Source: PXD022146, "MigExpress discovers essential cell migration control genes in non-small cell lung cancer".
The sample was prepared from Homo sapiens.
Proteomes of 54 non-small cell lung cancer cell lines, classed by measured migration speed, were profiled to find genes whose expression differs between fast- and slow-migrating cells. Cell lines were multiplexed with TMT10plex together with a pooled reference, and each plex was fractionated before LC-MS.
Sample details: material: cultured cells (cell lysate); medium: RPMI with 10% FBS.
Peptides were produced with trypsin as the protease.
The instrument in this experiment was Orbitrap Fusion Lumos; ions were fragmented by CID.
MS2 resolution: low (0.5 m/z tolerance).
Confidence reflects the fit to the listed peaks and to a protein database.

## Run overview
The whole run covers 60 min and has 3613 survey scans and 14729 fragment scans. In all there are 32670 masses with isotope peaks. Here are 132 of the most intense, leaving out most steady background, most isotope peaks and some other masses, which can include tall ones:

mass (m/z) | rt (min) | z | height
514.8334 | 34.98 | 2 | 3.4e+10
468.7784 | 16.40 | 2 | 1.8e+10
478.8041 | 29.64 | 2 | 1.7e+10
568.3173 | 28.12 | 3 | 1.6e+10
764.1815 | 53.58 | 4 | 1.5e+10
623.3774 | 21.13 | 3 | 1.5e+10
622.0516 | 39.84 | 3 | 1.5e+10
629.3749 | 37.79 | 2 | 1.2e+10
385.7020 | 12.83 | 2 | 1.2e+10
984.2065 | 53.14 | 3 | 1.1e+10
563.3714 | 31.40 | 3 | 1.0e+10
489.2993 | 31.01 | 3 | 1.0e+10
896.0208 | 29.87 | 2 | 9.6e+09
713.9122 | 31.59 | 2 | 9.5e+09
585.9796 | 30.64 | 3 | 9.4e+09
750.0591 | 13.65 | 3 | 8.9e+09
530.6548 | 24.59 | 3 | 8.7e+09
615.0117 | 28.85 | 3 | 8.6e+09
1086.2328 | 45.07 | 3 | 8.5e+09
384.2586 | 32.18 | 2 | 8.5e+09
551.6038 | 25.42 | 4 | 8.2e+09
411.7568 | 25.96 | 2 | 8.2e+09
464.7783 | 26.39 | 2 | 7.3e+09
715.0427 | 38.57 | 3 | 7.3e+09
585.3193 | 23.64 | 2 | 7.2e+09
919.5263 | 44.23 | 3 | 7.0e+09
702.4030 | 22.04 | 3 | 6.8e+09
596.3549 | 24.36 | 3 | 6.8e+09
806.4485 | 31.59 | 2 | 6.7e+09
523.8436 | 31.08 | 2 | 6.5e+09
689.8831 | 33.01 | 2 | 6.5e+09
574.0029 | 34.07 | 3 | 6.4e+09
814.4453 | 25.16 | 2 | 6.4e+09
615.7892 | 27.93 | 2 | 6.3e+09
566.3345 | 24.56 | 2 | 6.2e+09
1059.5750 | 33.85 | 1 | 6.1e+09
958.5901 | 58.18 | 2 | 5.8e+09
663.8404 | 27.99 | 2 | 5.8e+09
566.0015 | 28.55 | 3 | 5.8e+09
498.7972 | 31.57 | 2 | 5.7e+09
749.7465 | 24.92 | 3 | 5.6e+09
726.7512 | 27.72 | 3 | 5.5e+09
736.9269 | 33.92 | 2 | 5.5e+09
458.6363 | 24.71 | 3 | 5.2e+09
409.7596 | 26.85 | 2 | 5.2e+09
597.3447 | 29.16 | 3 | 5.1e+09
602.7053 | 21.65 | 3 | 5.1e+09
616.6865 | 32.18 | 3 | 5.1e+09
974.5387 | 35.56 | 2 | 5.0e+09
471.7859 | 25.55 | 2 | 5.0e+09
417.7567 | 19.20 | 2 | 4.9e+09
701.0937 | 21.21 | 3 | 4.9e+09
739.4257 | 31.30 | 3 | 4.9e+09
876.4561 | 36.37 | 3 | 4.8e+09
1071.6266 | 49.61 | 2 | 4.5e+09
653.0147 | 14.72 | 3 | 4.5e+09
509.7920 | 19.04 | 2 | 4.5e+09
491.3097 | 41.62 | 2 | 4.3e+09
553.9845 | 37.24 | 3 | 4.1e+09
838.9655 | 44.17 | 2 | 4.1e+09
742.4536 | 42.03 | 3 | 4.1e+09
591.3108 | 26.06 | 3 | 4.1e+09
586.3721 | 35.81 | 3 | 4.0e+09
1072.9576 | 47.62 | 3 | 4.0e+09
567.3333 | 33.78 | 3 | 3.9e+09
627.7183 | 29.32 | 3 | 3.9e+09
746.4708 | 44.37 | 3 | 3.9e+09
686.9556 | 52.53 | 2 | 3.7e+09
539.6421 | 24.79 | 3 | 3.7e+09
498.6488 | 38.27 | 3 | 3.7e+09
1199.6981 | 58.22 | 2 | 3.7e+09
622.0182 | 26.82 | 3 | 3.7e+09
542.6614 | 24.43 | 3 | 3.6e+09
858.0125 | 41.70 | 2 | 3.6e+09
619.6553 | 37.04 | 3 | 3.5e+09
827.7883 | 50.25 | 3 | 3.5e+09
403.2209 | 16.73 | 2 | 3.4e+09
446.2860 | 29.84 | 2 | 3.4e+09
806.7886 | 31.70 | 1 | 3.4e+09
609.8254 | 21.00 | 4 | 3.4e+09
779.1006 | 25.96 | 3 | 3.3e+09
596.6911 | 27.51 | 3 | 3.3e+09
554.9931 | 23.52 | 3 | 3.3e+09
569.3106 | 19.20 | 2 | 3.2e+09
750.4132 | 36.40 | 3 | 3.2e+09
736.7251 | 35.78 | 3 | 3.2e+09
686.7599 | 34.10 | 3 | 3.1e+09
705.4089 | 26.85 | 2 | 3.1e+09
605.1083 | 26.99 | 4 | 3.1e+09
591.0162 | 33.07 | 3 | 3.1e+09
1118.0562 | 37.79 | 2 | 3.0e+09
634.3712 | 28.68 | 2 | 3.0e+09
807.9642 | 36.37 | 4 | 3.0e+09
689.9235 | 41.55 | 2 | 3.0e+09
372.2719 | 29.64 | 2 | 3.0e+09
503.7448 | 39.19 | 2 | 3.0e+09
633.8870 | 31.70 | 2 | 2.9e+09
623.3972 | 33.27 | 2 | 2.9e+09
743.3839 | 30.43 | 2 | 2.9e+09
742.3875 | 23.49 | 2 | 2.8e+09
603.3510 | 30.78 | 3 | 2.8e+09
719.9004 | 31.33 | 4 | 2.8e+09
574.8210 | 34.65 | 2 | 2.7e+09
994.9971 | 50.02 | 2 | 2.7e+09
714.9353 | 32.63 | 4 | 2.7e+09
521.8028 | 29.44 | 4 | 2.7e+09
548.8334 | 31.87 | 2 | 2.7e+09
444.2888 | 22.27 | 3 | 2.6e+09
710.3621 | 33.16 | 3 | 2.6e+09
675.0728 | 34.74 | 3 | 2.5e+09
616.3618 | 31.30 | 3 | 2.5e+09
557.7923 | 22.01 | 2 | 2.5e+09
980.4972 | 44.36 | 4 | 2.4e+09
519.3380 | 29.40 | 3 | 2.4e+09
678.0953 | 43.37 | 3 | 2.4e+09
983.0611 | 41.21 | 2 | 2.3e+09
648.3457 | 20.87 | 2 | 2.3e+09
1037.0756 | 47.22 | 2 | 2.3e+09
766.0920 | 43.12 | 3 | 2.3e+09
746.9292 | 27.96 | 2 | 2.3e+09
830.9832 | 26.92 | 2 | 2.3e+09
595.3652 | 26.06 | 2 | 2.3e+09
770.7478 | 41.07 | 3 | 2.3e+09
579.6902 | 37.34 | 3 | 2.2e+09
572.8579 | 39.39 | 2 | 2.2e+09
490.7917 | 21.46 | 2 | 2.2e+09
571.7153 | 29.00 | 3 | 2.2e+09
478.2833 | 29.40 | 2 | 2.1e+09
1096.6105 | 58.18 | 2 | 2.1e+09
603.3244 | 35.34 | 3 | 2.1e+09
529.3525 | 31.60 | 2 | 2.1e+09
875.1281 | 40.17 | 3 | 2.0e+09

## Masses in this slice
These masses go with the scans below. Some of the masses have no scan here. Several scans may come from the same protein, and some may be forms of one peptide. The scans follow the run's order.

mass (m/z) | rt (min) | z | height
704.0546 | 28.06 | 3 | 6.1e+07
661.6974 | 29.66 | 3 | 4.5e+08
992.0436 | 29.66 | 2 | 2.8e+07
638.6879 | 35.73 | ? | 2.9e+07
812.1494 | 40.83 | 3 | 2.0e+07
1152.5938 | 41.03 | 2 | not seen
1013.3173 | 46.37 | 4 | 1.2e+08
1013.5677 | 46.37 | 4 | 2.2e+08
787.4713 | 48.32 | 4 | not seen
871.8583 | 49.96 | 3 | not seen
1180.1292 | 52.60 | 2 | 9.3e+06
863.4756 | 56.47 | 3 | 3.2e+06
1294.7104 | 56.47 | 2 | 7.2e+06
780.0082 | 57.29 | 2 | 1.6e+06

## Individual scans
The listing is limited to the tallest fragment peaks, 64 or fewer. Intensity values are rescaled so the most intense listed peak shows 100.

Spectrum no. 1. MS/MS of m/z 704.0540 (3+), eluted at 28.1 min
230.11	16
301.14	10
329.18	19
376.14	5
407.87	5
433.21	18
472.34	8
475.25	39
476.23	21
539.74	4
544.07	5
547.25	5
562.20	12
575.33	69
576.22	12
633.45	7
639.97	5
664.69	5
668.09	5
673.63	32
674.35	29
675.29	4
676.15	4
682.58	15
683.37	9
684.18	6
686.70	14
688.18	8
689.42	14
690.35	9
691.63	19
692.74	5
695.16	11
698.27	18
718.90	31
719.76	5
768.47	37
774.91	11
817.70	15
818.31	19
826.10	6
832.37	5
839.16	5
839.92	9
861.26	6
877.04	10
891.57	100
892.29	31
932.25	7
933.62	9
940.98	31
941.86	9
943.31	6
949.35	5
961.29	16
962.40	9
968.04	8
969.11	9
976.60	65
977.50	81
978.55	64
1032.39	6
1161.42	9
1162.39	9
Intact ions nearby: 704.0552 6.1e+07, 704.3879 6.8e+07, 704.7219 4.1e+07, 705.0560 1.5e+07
Plausible peptides: {"[TMT6plex]-VFVVGTEAEAC[Carbamidomethyl]REGK[TMT6plex]": "secure"}
Protein: Splicing factor, arginine/serine-rich 19 (SCAF1, Q9H7N4)
Ions assigned: 301.14 a1; 329.18 b1; 376.14 y1; 433.21 y2; 472.34 b7-H2O++; 475.25 y6++; 539.74 y7++; 547.25 a3; 562.20 y3; 575.33 b3 or y8++; 639.97 y9++; 674.35 b4; 675.29 b4 M+1; 698.27 parent-H2O+++; 718.90 y11++; 768.47 y12++; 774.91 b12++; 818.31 y13++; 832.37 b6; 839.92 b13++; 891.57 y14++; 949.35 y6; 1032.39 b8; 1161.42 b9

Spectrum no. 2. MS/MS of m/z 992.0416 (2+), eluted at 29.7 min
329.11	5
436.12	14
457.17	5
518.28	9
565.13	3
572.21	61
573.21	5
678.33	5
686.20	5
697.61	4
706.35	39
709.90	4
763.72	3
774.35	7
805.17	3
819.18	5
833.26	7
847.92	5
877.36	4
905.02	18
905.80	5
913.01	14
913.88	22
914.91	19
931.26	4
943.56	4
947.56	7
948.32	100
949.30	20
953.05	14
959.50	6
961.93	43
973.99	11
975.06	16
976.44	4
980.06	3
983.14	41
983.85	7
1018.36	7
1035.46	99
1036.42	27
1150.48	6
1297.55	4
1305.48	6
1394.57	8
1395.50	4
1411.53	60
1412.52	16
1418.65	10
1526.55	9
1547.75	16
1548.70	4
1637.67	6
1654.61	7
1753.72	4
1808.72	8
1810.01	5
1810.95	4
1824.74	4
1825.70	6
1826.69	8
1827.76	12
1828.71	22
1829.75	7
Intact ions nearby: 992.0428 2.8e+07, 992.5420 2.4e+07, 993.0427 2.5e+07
Plausible peptides: {"[TMT6plex]-VQDNFDK[TMT6plex]IEFNR": "secure"}
Protein: Switch-associated protein 70 (SWAP70, Q9UH65)
Ions assigned: 329.11 b1; 436.12 y3; 457.17 b2; 518.28 y6++; 565.13 y4; 572.21 b3; 573.21 b3 M+1; 678.33 y5; 686.20 b4; 706.35 y9++; 763.72 y10++; 774.35 b9++; 833.26 b5; 847.92 b10++; 905.02 b11++; 931.26 b6-NH3; 948.32 b6; 949.30 b6 M+1; 983.14 parent-H2O++; 1035.46 y6; 1036.42 y6 M+1; 1150.48 y7; 1297.55 y8; 1305.48 b7; 1394.57 y9-NH3; 1395.50 y9-NH3 M+1; 1411.53 y9; 1412.52 y9 M+1; 1418.65 b8; 1526.55 y10; 1547.75 b9; 1548.70 b9 M+1; 1637.67 y11-NH3; 1654.61 y11; 1808.72 b11

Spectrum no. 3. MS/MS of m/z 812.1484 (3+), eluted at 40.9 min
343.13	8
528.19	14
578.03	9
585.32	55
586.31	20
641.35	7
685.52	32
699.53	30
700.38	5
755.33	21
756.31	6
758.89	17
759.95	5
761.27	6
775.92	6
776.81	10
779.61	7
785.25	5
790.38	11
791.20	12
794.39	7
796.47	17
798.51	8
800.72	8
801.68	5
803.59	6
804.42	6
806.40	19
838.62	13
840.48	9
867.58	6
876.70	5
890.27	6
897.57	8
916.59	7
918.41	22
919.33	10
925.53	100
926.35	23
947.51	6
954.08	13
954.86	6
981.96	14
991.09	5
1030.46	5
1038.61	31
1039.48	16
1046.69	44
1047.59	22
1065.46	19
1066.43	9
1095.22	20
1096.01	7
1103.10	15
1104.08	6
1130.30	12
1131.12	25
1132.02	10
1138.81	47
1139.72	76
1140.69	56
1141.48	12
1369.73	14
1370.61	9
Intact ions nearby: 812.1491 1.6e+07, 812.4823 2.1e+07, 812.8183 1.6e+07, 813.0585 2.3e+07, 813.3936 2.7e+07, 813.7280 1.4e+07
Plausible peptides: {"[TMT6plex]-IGQLNYFPSK[TMT6plex]QDILLAR": "secure"}
Protein: Guanine nucleotide-binding protein subunit alpha-12 (GNA12, Q03113)
Ions assigned: 343.13 b1; 528.19 b3; 585.32 y5; 586.31 y5 M+1; 641.35 b4; 685.52 y10++; 755.33 b5; 756.31 b5 M+1; 758.89 y11++; 806.40 parent-H2O+++; 840.48 y12++; 897.57 y13++; 916.59 b12-H2O++; 918.41 b6; 919.33 b6 M+1; 925.53 b12++; 954.08 y14++; 981.96 b13++; 1038.61 b14++; 1046.69 y16++; 1065.46 b7; 1066.43 b7 M+1; 1095.22 b15++; 1131.12 b16++; 1369.73 y10; 1370.61 y10 M+1

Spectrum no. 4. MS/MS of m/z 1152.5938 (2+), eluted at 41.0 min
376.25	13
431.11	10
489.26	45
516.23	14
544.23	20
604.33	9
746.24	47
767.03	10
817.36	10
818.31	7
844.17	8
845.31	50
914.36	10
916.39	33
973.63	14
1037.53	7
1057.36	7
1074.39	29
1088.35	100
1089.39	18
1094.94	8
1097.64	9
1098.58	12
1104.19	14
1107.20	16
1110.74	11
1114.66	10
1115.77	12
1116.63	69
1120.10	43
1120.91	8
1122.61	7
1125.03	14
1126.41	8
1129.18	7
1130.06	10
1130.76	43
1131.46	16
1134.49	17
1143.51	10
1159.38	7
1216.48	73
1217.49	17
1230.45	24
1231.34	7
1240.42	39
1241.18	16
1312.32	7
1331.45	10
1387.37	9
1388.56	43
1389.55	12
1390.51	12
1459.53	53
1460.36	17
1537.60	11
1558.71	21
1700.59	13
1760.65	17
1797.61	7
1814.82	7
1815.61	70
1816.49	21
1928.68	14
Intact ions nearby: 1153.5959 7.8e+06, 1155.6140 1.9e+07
Plausible peptides: {"[TMT6plex]-SNIW[Oxidation]VAGDAAC[Carbamidomethyl]FYDIK[TMT6plex]": "probable"}
Protein: Apoptosis-inducing factor 1, mitochondrial (AIFM1, O95831)
Ions assigned: 376.25 y1; 431.11 b2; 489.26 y2; 516.23 a3; 544.23 b3; 604.33 y3; 746.24 b4; 817.36 a5; 845.31 b5; 914.36 y5; 916.39 b6; 1057.36 y6-NH3; 1074.39 y6; 1088.35 b8; 1089.39 b8 M+1; 1131.46 a9; 1143.51 parent-H2O++; 1159.38 b9; 1216.48 y8; 1217.49 y8 M+1; 1230.45 b10; 1231.34 b10 M+1; 1331.45 y9; 1388.56 y10; 1389.55 y10 M+1; 1459.53 y11; 1460.36 y11 M+1; 1537.60 b12; 1558.71 y12; 1700.59 b13; 1760.65 y13; 1797.61 b14-H2O; 1815.61 b14; 1816.49 b14 M+1; 1928.68 b15

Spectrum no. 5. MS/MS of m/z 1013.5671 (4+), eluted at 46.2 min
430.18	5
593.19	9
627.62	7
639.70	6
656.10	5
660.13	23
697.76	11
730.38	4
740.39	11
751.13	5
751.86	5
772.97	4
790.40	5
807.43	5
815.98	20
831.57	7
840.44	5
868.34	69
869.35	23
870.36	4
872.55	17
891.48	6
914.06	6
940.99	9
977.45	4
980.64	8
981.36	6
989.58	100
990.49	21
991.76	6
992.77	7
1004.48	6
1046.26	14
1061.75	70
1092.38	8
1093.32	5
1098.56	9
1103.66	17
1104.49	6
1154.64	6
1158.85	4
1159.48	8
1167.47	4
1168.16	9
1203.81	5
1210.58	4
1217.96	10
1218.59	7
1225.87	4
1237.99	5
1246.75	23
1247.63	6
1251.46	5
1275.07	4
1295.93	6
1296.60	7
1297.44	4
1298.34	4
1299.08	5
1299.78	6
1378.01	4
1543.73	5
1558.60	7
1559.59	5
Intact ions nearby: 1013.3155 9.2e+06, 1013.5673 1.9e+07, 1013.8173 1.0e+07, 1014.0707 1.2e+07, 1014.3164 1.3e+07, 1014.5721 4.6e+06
Plausible peptides: {"[TMT6plex]-SIYFQPPSFYVSAQDLPHIENGGVAVLTGK[TMT6plex]K[TMT6plex] selected as M+1": "secure"}
Protein: Apoptosis-inducing factor 1, mitochondrial (AIFM1, O95831)
Ions assigned: 430.18 b2; 593.19 b3; 660.13 y15+++; 697.76 y16+++; 740.39 b4; 790.40 y3; 815.98 y12++; 840.44 a5; 868.34 b5; 869.35 b5 M+1; 872.55 y13++; 891.48 y4; 940.99 y14++; 980.64 b15++ or y15-H2O++; 989.58 y15++; 1004.48 y5; 1046.26 y16++; 1061.75 y26+++; 1098.56 y27-H2O+++ or y27-NH3+++; 1103.66 y6; 1104.49 y6 M+1; 1168.16 y18++; 1210.58 b19++; 1246.75 y20++; 1275.07 b20++; 1296.60 b9; 1297.44 b9 M+1; 1558.60 b11; 1559.59 b11 M+1

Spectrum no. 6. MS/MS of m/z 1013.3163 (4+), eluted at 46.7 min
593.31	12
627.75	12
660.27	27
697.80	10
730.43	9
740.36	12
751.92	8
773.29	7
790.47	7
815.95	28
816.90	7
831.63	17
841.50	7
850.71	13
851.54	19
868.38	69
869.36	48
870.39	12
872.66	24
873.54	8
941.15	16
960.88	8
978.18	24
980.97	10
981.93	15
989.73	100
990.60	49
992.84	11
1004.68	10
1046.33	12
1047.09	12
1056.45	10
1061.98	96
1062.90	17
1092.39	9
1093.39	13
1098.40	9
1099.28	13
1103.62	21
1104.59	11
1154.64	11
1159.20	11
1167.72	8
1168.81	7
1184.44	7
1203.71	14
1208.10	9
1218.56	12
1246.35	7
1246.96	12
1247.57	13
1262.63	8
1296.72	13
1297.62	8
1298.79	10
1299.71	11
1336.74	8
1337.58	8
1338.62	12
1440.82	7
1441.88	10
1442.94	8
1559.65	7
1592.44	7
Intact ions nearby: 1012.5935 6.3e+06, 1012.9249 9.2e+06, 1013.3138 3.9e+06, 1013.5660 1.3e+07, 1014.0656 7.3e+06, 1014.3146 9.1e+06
Plausible peptides: {"[TMT6plex]-SIYFQPPSFYVSAQDLPHIENGGVAVLTGK[TMT6plex]K[TMT6plex]": "secure"}
Protein: Apoptosis-inducing factor 1, mitochondrial (AIFM1, O95831)
Ions assigned: 593.31 b3; 660.27 y15+++; 740.36 b4; 790.47 y3; 815.95 y12++; 831.63 y20+++; 868.38 b5; 869.36 b5 M+1; 872.66 y13++; 941.15 y14++; 989.73 y15++; 1004.68 y5; 1046.33 y16++; 1061.98 y26+++; 1103.62 y6 or y17++; 1167.72 y18++; 1246.96 y20++; 1296.72 b9; 1297.62 b9 M+1

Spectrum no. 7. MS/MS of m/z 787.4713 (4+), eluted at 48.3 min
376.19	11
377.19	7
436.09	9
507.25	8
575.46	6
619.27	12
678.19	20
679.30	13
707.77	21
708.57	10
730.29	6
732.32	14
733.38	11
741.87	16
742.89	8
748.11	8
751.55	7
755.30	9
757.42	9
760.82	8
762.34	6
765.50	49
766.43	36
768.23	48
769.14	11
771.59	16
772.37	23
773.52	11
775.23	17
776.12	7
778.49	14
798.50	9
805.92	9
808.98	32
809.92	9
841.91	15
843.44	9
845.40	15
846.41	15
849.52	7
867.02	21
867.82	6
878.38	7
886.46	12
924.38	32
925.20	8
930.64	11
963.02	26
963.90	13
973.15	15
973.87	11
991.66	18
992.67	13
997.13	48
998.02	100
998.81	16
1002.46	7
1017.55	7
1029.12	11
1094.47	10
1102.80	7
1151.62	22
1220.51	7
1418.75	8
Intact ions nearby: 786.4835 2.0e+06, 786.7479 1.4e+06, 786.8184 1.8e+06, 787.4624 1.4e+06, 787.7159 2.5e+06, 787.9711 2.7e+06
Plausible peptides: {"[TMT6plex]-FLELLPK[TMT6plex]DSDYYNMLLK[TMT6plex]K[TMT6plex]": "probable"}
Protein: AP-2 complex subunit beta (AP2B1, P63010)
Ions assigned: 376.19 y1; 619.27 b3; 707.77 b8++; 732.32 b4; 751.55 b9++; 768.23 y13+++; 805.92 y14+++; 808.98 b10++; 845.40 b5; 867.02 y10++; 924.38 y11++ or y17+++; 963.02 b12-H2O++; 1029.12 b13++

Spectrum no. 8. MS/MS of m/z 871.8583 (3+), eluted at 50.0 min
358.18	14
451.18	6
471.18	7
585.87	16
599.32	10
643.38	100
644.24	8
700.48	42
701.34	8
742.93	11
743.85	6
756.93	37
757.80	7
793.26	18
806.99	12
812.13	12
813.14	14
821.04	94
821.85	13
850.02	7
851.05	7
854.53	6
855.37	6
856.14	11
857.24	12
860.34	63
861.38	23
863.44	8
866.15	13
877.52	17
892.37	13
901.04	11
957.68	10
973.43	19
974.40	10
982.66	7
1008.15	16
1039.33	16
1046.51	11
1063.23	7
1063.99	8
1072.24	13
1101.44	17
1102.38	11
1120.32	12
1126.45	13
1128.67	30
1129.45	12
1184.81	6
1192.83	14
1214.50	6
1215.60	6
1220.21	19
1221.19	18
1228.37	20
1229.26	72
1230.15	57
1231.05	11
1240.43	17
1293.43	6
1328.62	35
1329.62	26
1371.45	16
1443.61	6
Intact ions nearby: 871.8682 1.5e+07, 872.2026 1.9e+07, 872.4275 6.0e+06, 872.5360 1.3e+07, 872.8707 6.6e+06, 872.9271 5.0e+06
Plausible peptides: {"[TMT6plex]-QLQTLK[TMT6plex]DNLQLPLQFLSR": "secure"}
Protein: NPC intracellular cholesterol transporter 1 (NPC1, O15118)
Ions assigned: 358.18 b1; 471.18 b2; 585.87 b6++; 599.32 b3; 643.38 b7++; 700.48 b8++; 756.93 b9++; 821.04 b10++; 860.34 y7; 861.38 y7 M+1; 877.52 b11++; 901.04 y13++; 957.68 y14++; 973.43 y8; 974.40 y8 M+1; 982.66 b13++; 1008.15 y15++; 1046.51 b14++; 1063.23 y16-H2O++; 1072.24 y16++; 1101.44 y9; 1102.38 y9 M+1; 1120.32 b15++; 1128.67 y17++; 1214.50 y10; 1215.60 y10 M+1; 1220.21 b17++; 1328.62 y11; 1329.62 y11 M+1; 1443.61 y12

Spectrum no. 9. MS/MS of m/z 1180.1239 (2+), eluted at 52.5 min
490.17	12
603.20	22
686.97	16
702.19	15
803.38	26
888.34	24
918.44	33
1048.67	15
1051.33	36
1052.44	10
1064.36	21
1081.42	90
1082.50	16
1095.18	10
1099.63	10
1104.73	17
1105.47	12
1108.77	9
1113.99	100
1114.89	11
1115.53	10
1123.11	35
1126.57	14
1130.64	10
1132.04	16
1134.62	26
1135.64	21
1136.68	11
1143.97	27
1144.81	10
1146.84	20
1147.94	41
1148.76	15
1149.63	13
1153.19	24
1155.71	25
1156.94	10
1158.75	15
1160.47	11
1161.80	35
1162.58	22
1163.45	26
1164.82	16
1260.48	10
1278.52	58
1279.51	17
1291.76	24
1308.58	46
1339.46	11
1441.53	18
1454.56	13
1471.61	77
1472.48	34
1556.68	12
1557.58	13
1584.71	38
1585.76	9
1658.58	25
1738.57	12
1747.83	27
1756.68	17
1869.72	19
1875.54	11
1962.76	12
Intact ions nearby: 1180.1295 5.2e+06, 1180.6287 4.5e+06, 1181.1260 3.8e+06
Plausible peptides: {"APEVSQYIYQVYDSILK[TMT6plex]N": "secure"}
Protein: AP-2 complex subunit beta (AP2B1, P63010)
Ions assigned: 490.17 y2; 603.20 y3; 803.38 y5; 888.34 b8; 918.44 y6; 1051.33 b9; 1052.44 b9 M+1; 1064.36 y7-NH3; 1081.42 y7; 1082.50 y7 M+1; 1113.99 b17++; 1163.45 y8-NH3; 1260.48 b11-H2O; 1278.52 b11; 1279.51 b11 M+1; 1308.58 y9; 1441.53 b12; 1471.61 y10; 1472.48 y10 M+1; 1556.68 b13; 1557.58 b13 M+1; 1584.71 y11; 1585.76 y11 M+1; 1747.83 y12; 1756.68 b15; 1869.72 b16; 1962.76 y14

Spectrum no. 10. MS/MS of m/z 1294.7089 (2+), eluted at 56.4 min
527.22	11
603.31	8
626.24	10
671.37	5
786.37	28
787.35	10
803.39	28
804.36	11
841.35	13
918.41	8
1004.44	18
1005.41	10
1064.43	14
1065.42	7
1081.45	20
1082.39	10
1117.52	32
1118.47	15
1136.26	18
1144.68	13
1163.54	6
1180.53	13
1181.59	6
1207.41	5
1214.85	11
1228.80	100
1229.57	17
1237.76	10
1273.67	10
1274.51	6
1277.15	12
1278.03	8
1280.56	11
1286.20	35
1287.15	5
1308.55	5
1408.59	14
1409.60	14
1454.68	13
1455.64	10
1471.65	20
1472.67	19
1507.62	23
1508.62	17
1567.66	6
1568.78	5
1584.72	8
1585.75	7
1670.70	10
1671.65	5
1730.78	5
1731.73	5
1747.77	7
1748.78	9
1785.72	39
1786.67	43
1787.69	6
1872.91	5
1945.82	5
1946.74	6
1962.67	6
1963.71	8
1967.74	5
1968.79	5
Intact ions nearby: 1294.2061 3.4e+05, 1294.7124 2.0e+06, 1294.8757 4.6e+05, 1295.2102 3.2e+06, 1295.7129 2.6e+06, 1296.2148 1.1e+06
Relative to scan 9, the neutral mass is about 229.17 Da heavier. The peaks in common include scan 9's y3, y5, y6, y7, y9, y10, y11 and y12. Shifted by that mass: that scan's b8 to 1117.52, b9 to 1280.56, b11 to 1507.62, b12 to 1670.70, b13 to 1785.72.
Plausible peptides: {"[TMT6plex]-APEVSQYIYQVYDSILK[TMT6plex]N": "secure"}
Protein: AP-2 complex subunit beta (AP2B1, P63010)
Ions assigned: 527.22 b3; 603.31 y3; 626.24 b4; 786.37 y5-NH3; 787.35 y5-NH3 M+1; 803.39 y5; 804.36 y5 M+1; 841.35 b6; 918.41 y6; 1004.44 b7; 1005.41 b7 M+1; 1064.43 y7-NH3; 1065.42 y7-NH3 M+1; 1081.45 y7; 1082.39 y7 M+1; 1117.52 b8; 1118.47 b8 M+1; 1144.68 y17++; 1163.54 y8-NH3; 1180.53 y8; 1181.59 y8 M+1; 1228.80 b17++; 1280.56 b9; 1308.55 y9; 1408.59 b10; 1409.60 b10 M+1; 1454.68 y10-NH3; 1455.64 y10-NH3 M+1; 1471.65 y10; 1472.67 y10 M+1; 1507.62 b11; 1508.62 b11 M+1; 1567.66 y11-NH3; 1568.78 y11-NH3 M+1; 1584.72 y11; 1585.75 y11 M+1; 1670.70 b12; 1671.65 b12 M+1; 1730.78 y12-NH3; 1731.73 y12-NH3 M+1; 1747.77 y12; 1748.78 y12 M+1; 1785.72 b13; 1786.67 b13 M+1; 1872.91 b14; 1945.82 y14-NH3; 1946.74 y14-NH3 M+1; 1967.74 b15-H2O

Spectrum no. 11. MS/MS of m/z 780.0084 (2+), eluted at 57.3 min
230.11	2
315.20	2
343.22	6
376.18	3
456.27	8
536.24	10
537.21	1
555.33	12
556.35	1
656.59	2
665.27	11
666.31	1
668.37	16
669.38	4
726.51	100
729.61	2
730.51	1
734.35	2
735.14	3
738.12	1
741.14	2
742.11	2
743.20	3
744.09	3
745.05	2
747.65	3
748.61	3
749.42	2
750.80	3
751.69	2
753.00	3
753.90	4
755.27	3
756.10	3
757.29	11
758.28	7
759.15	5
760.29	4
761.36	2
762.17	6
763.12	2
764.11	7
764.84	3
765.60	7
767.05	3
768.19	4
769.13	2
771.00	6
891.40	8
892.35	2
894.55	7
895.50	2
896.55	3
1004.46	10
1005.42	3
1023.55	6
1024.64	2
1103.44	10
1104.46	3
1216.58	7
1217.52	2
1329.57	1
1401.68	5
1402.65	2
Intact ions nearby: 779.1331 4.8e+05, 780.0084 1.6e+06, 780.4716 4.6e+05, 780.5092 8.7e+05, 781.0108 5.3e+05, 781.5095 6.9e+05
Plausible peptides: {"[TMT6plex]-LIVLLLEC[Carbamidomethyl]K[TMT6plex]": "secure"}
Protein: Mitotic checkpoint serine/threonine-protein kinase BUB1 (BUB1, O43683)
Ions assigned: 315.20 a1; 343.22 b1; 376.18 y1; 456.27 b2; 536.24 y2; 555.33 b3; 556.35 b3 M+1; 665.27 y3; 666.31 y3 M+1; 668.37 b4; 669.38 b4 M+1; 771.00 parent-H2O++; 891.40 y5; 892.35 y5 M+1; 894.55 b6; 895.50 b6 M+1; 1004.46 y6; 1005.42 y6 M+1; 1023.55 b7; 1024.64 b7 M+1; 1103.44 y7; 1104.46 y7 M+1; 1216.58 y8; 1217.52 y8 M+1

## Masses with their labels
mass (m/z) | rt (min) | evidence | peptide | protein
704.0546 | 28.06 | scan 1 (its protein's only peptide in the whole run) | [TMT6plex]-VFVVGTEAEAC[Carbamidomethyl]REGK[TMT6plex] | SCAF1 (rests on one peptide)
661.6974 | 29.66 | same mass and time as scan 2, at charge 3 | [TMT6plex]-VQDNFDK[TMT6plex]IEFNR | SWAP70
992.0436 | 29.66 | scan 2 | [TMT6plex]-VQDNFDK[TMT6plex]IEFNR | SWAP70
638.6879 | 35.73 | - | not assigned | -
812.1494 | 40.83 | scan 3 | [TMT6plex]-IGQLNYFPSK[TMT6plex]QDILLAR | GNA12
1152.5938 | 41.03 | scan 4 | [TMT6plex]-SNIW[Oxidation]VAGDAAC[Carbamidomethyl]FYDIK[TMT6plex] | AIFM1
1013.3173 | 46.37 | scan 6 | [TMT6plex]-SIYFQPPSFYVSAQDLPHIENGGVAVLTGK[TMT6plex]K[TMT6plex] | AIFM1
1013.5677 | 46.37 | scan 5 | [TMT6plex]-SIYFQPPSFYVSAQDLPHIENGGVAVLTGK[TMT6plex]K[TMT6plex] selected as M+1 | AIFM1
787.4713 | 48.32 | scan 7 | [TMT6plex]-FLELLPK[TMT6plex]DSDYYNMLLK[TMT6plex]K[TMT6plex] | AP2B1
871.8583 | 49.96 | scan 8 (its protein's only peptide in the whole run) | [TMT6plex]-QLQTLK[TMT6plex]DNLQLPLQFLSR | NPC1 (rests on one peptide)
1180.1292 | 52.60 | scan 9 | APEVSQYIYQVYDSILK[TMT6plex]N | AP2B1
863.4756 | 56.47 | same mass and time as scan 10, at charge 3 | [TMT6plex]-APEVSQYIYQVYDSILK[TMT6plex]N | AP2B1
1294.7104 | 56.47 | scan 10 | [TMT6plex]-APEVSQYIYQVYDSILK[TMT6plex]N | AP2B1
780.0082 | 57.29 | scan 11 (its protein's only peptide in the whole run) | [TMT6plex]-LIVLLLEC[Carbamidomethyl]K[TMT6plex] | BUB1 (rests on one peptide)

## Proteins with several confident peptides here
- Scans 4, 5 and 6: 2 peptides of Apoptosis-inducing factor 1, mitochondrial (AIFM1, O95831). These scans cover residues 202-232 and 431-446 of its 613 residues.
- Scans 7, 9 and 10: 2 peptides of AP-2 complex subunit beta (AP2B1, P63010). These scans cover residues 266-283 and 920-937 of its 937 residues.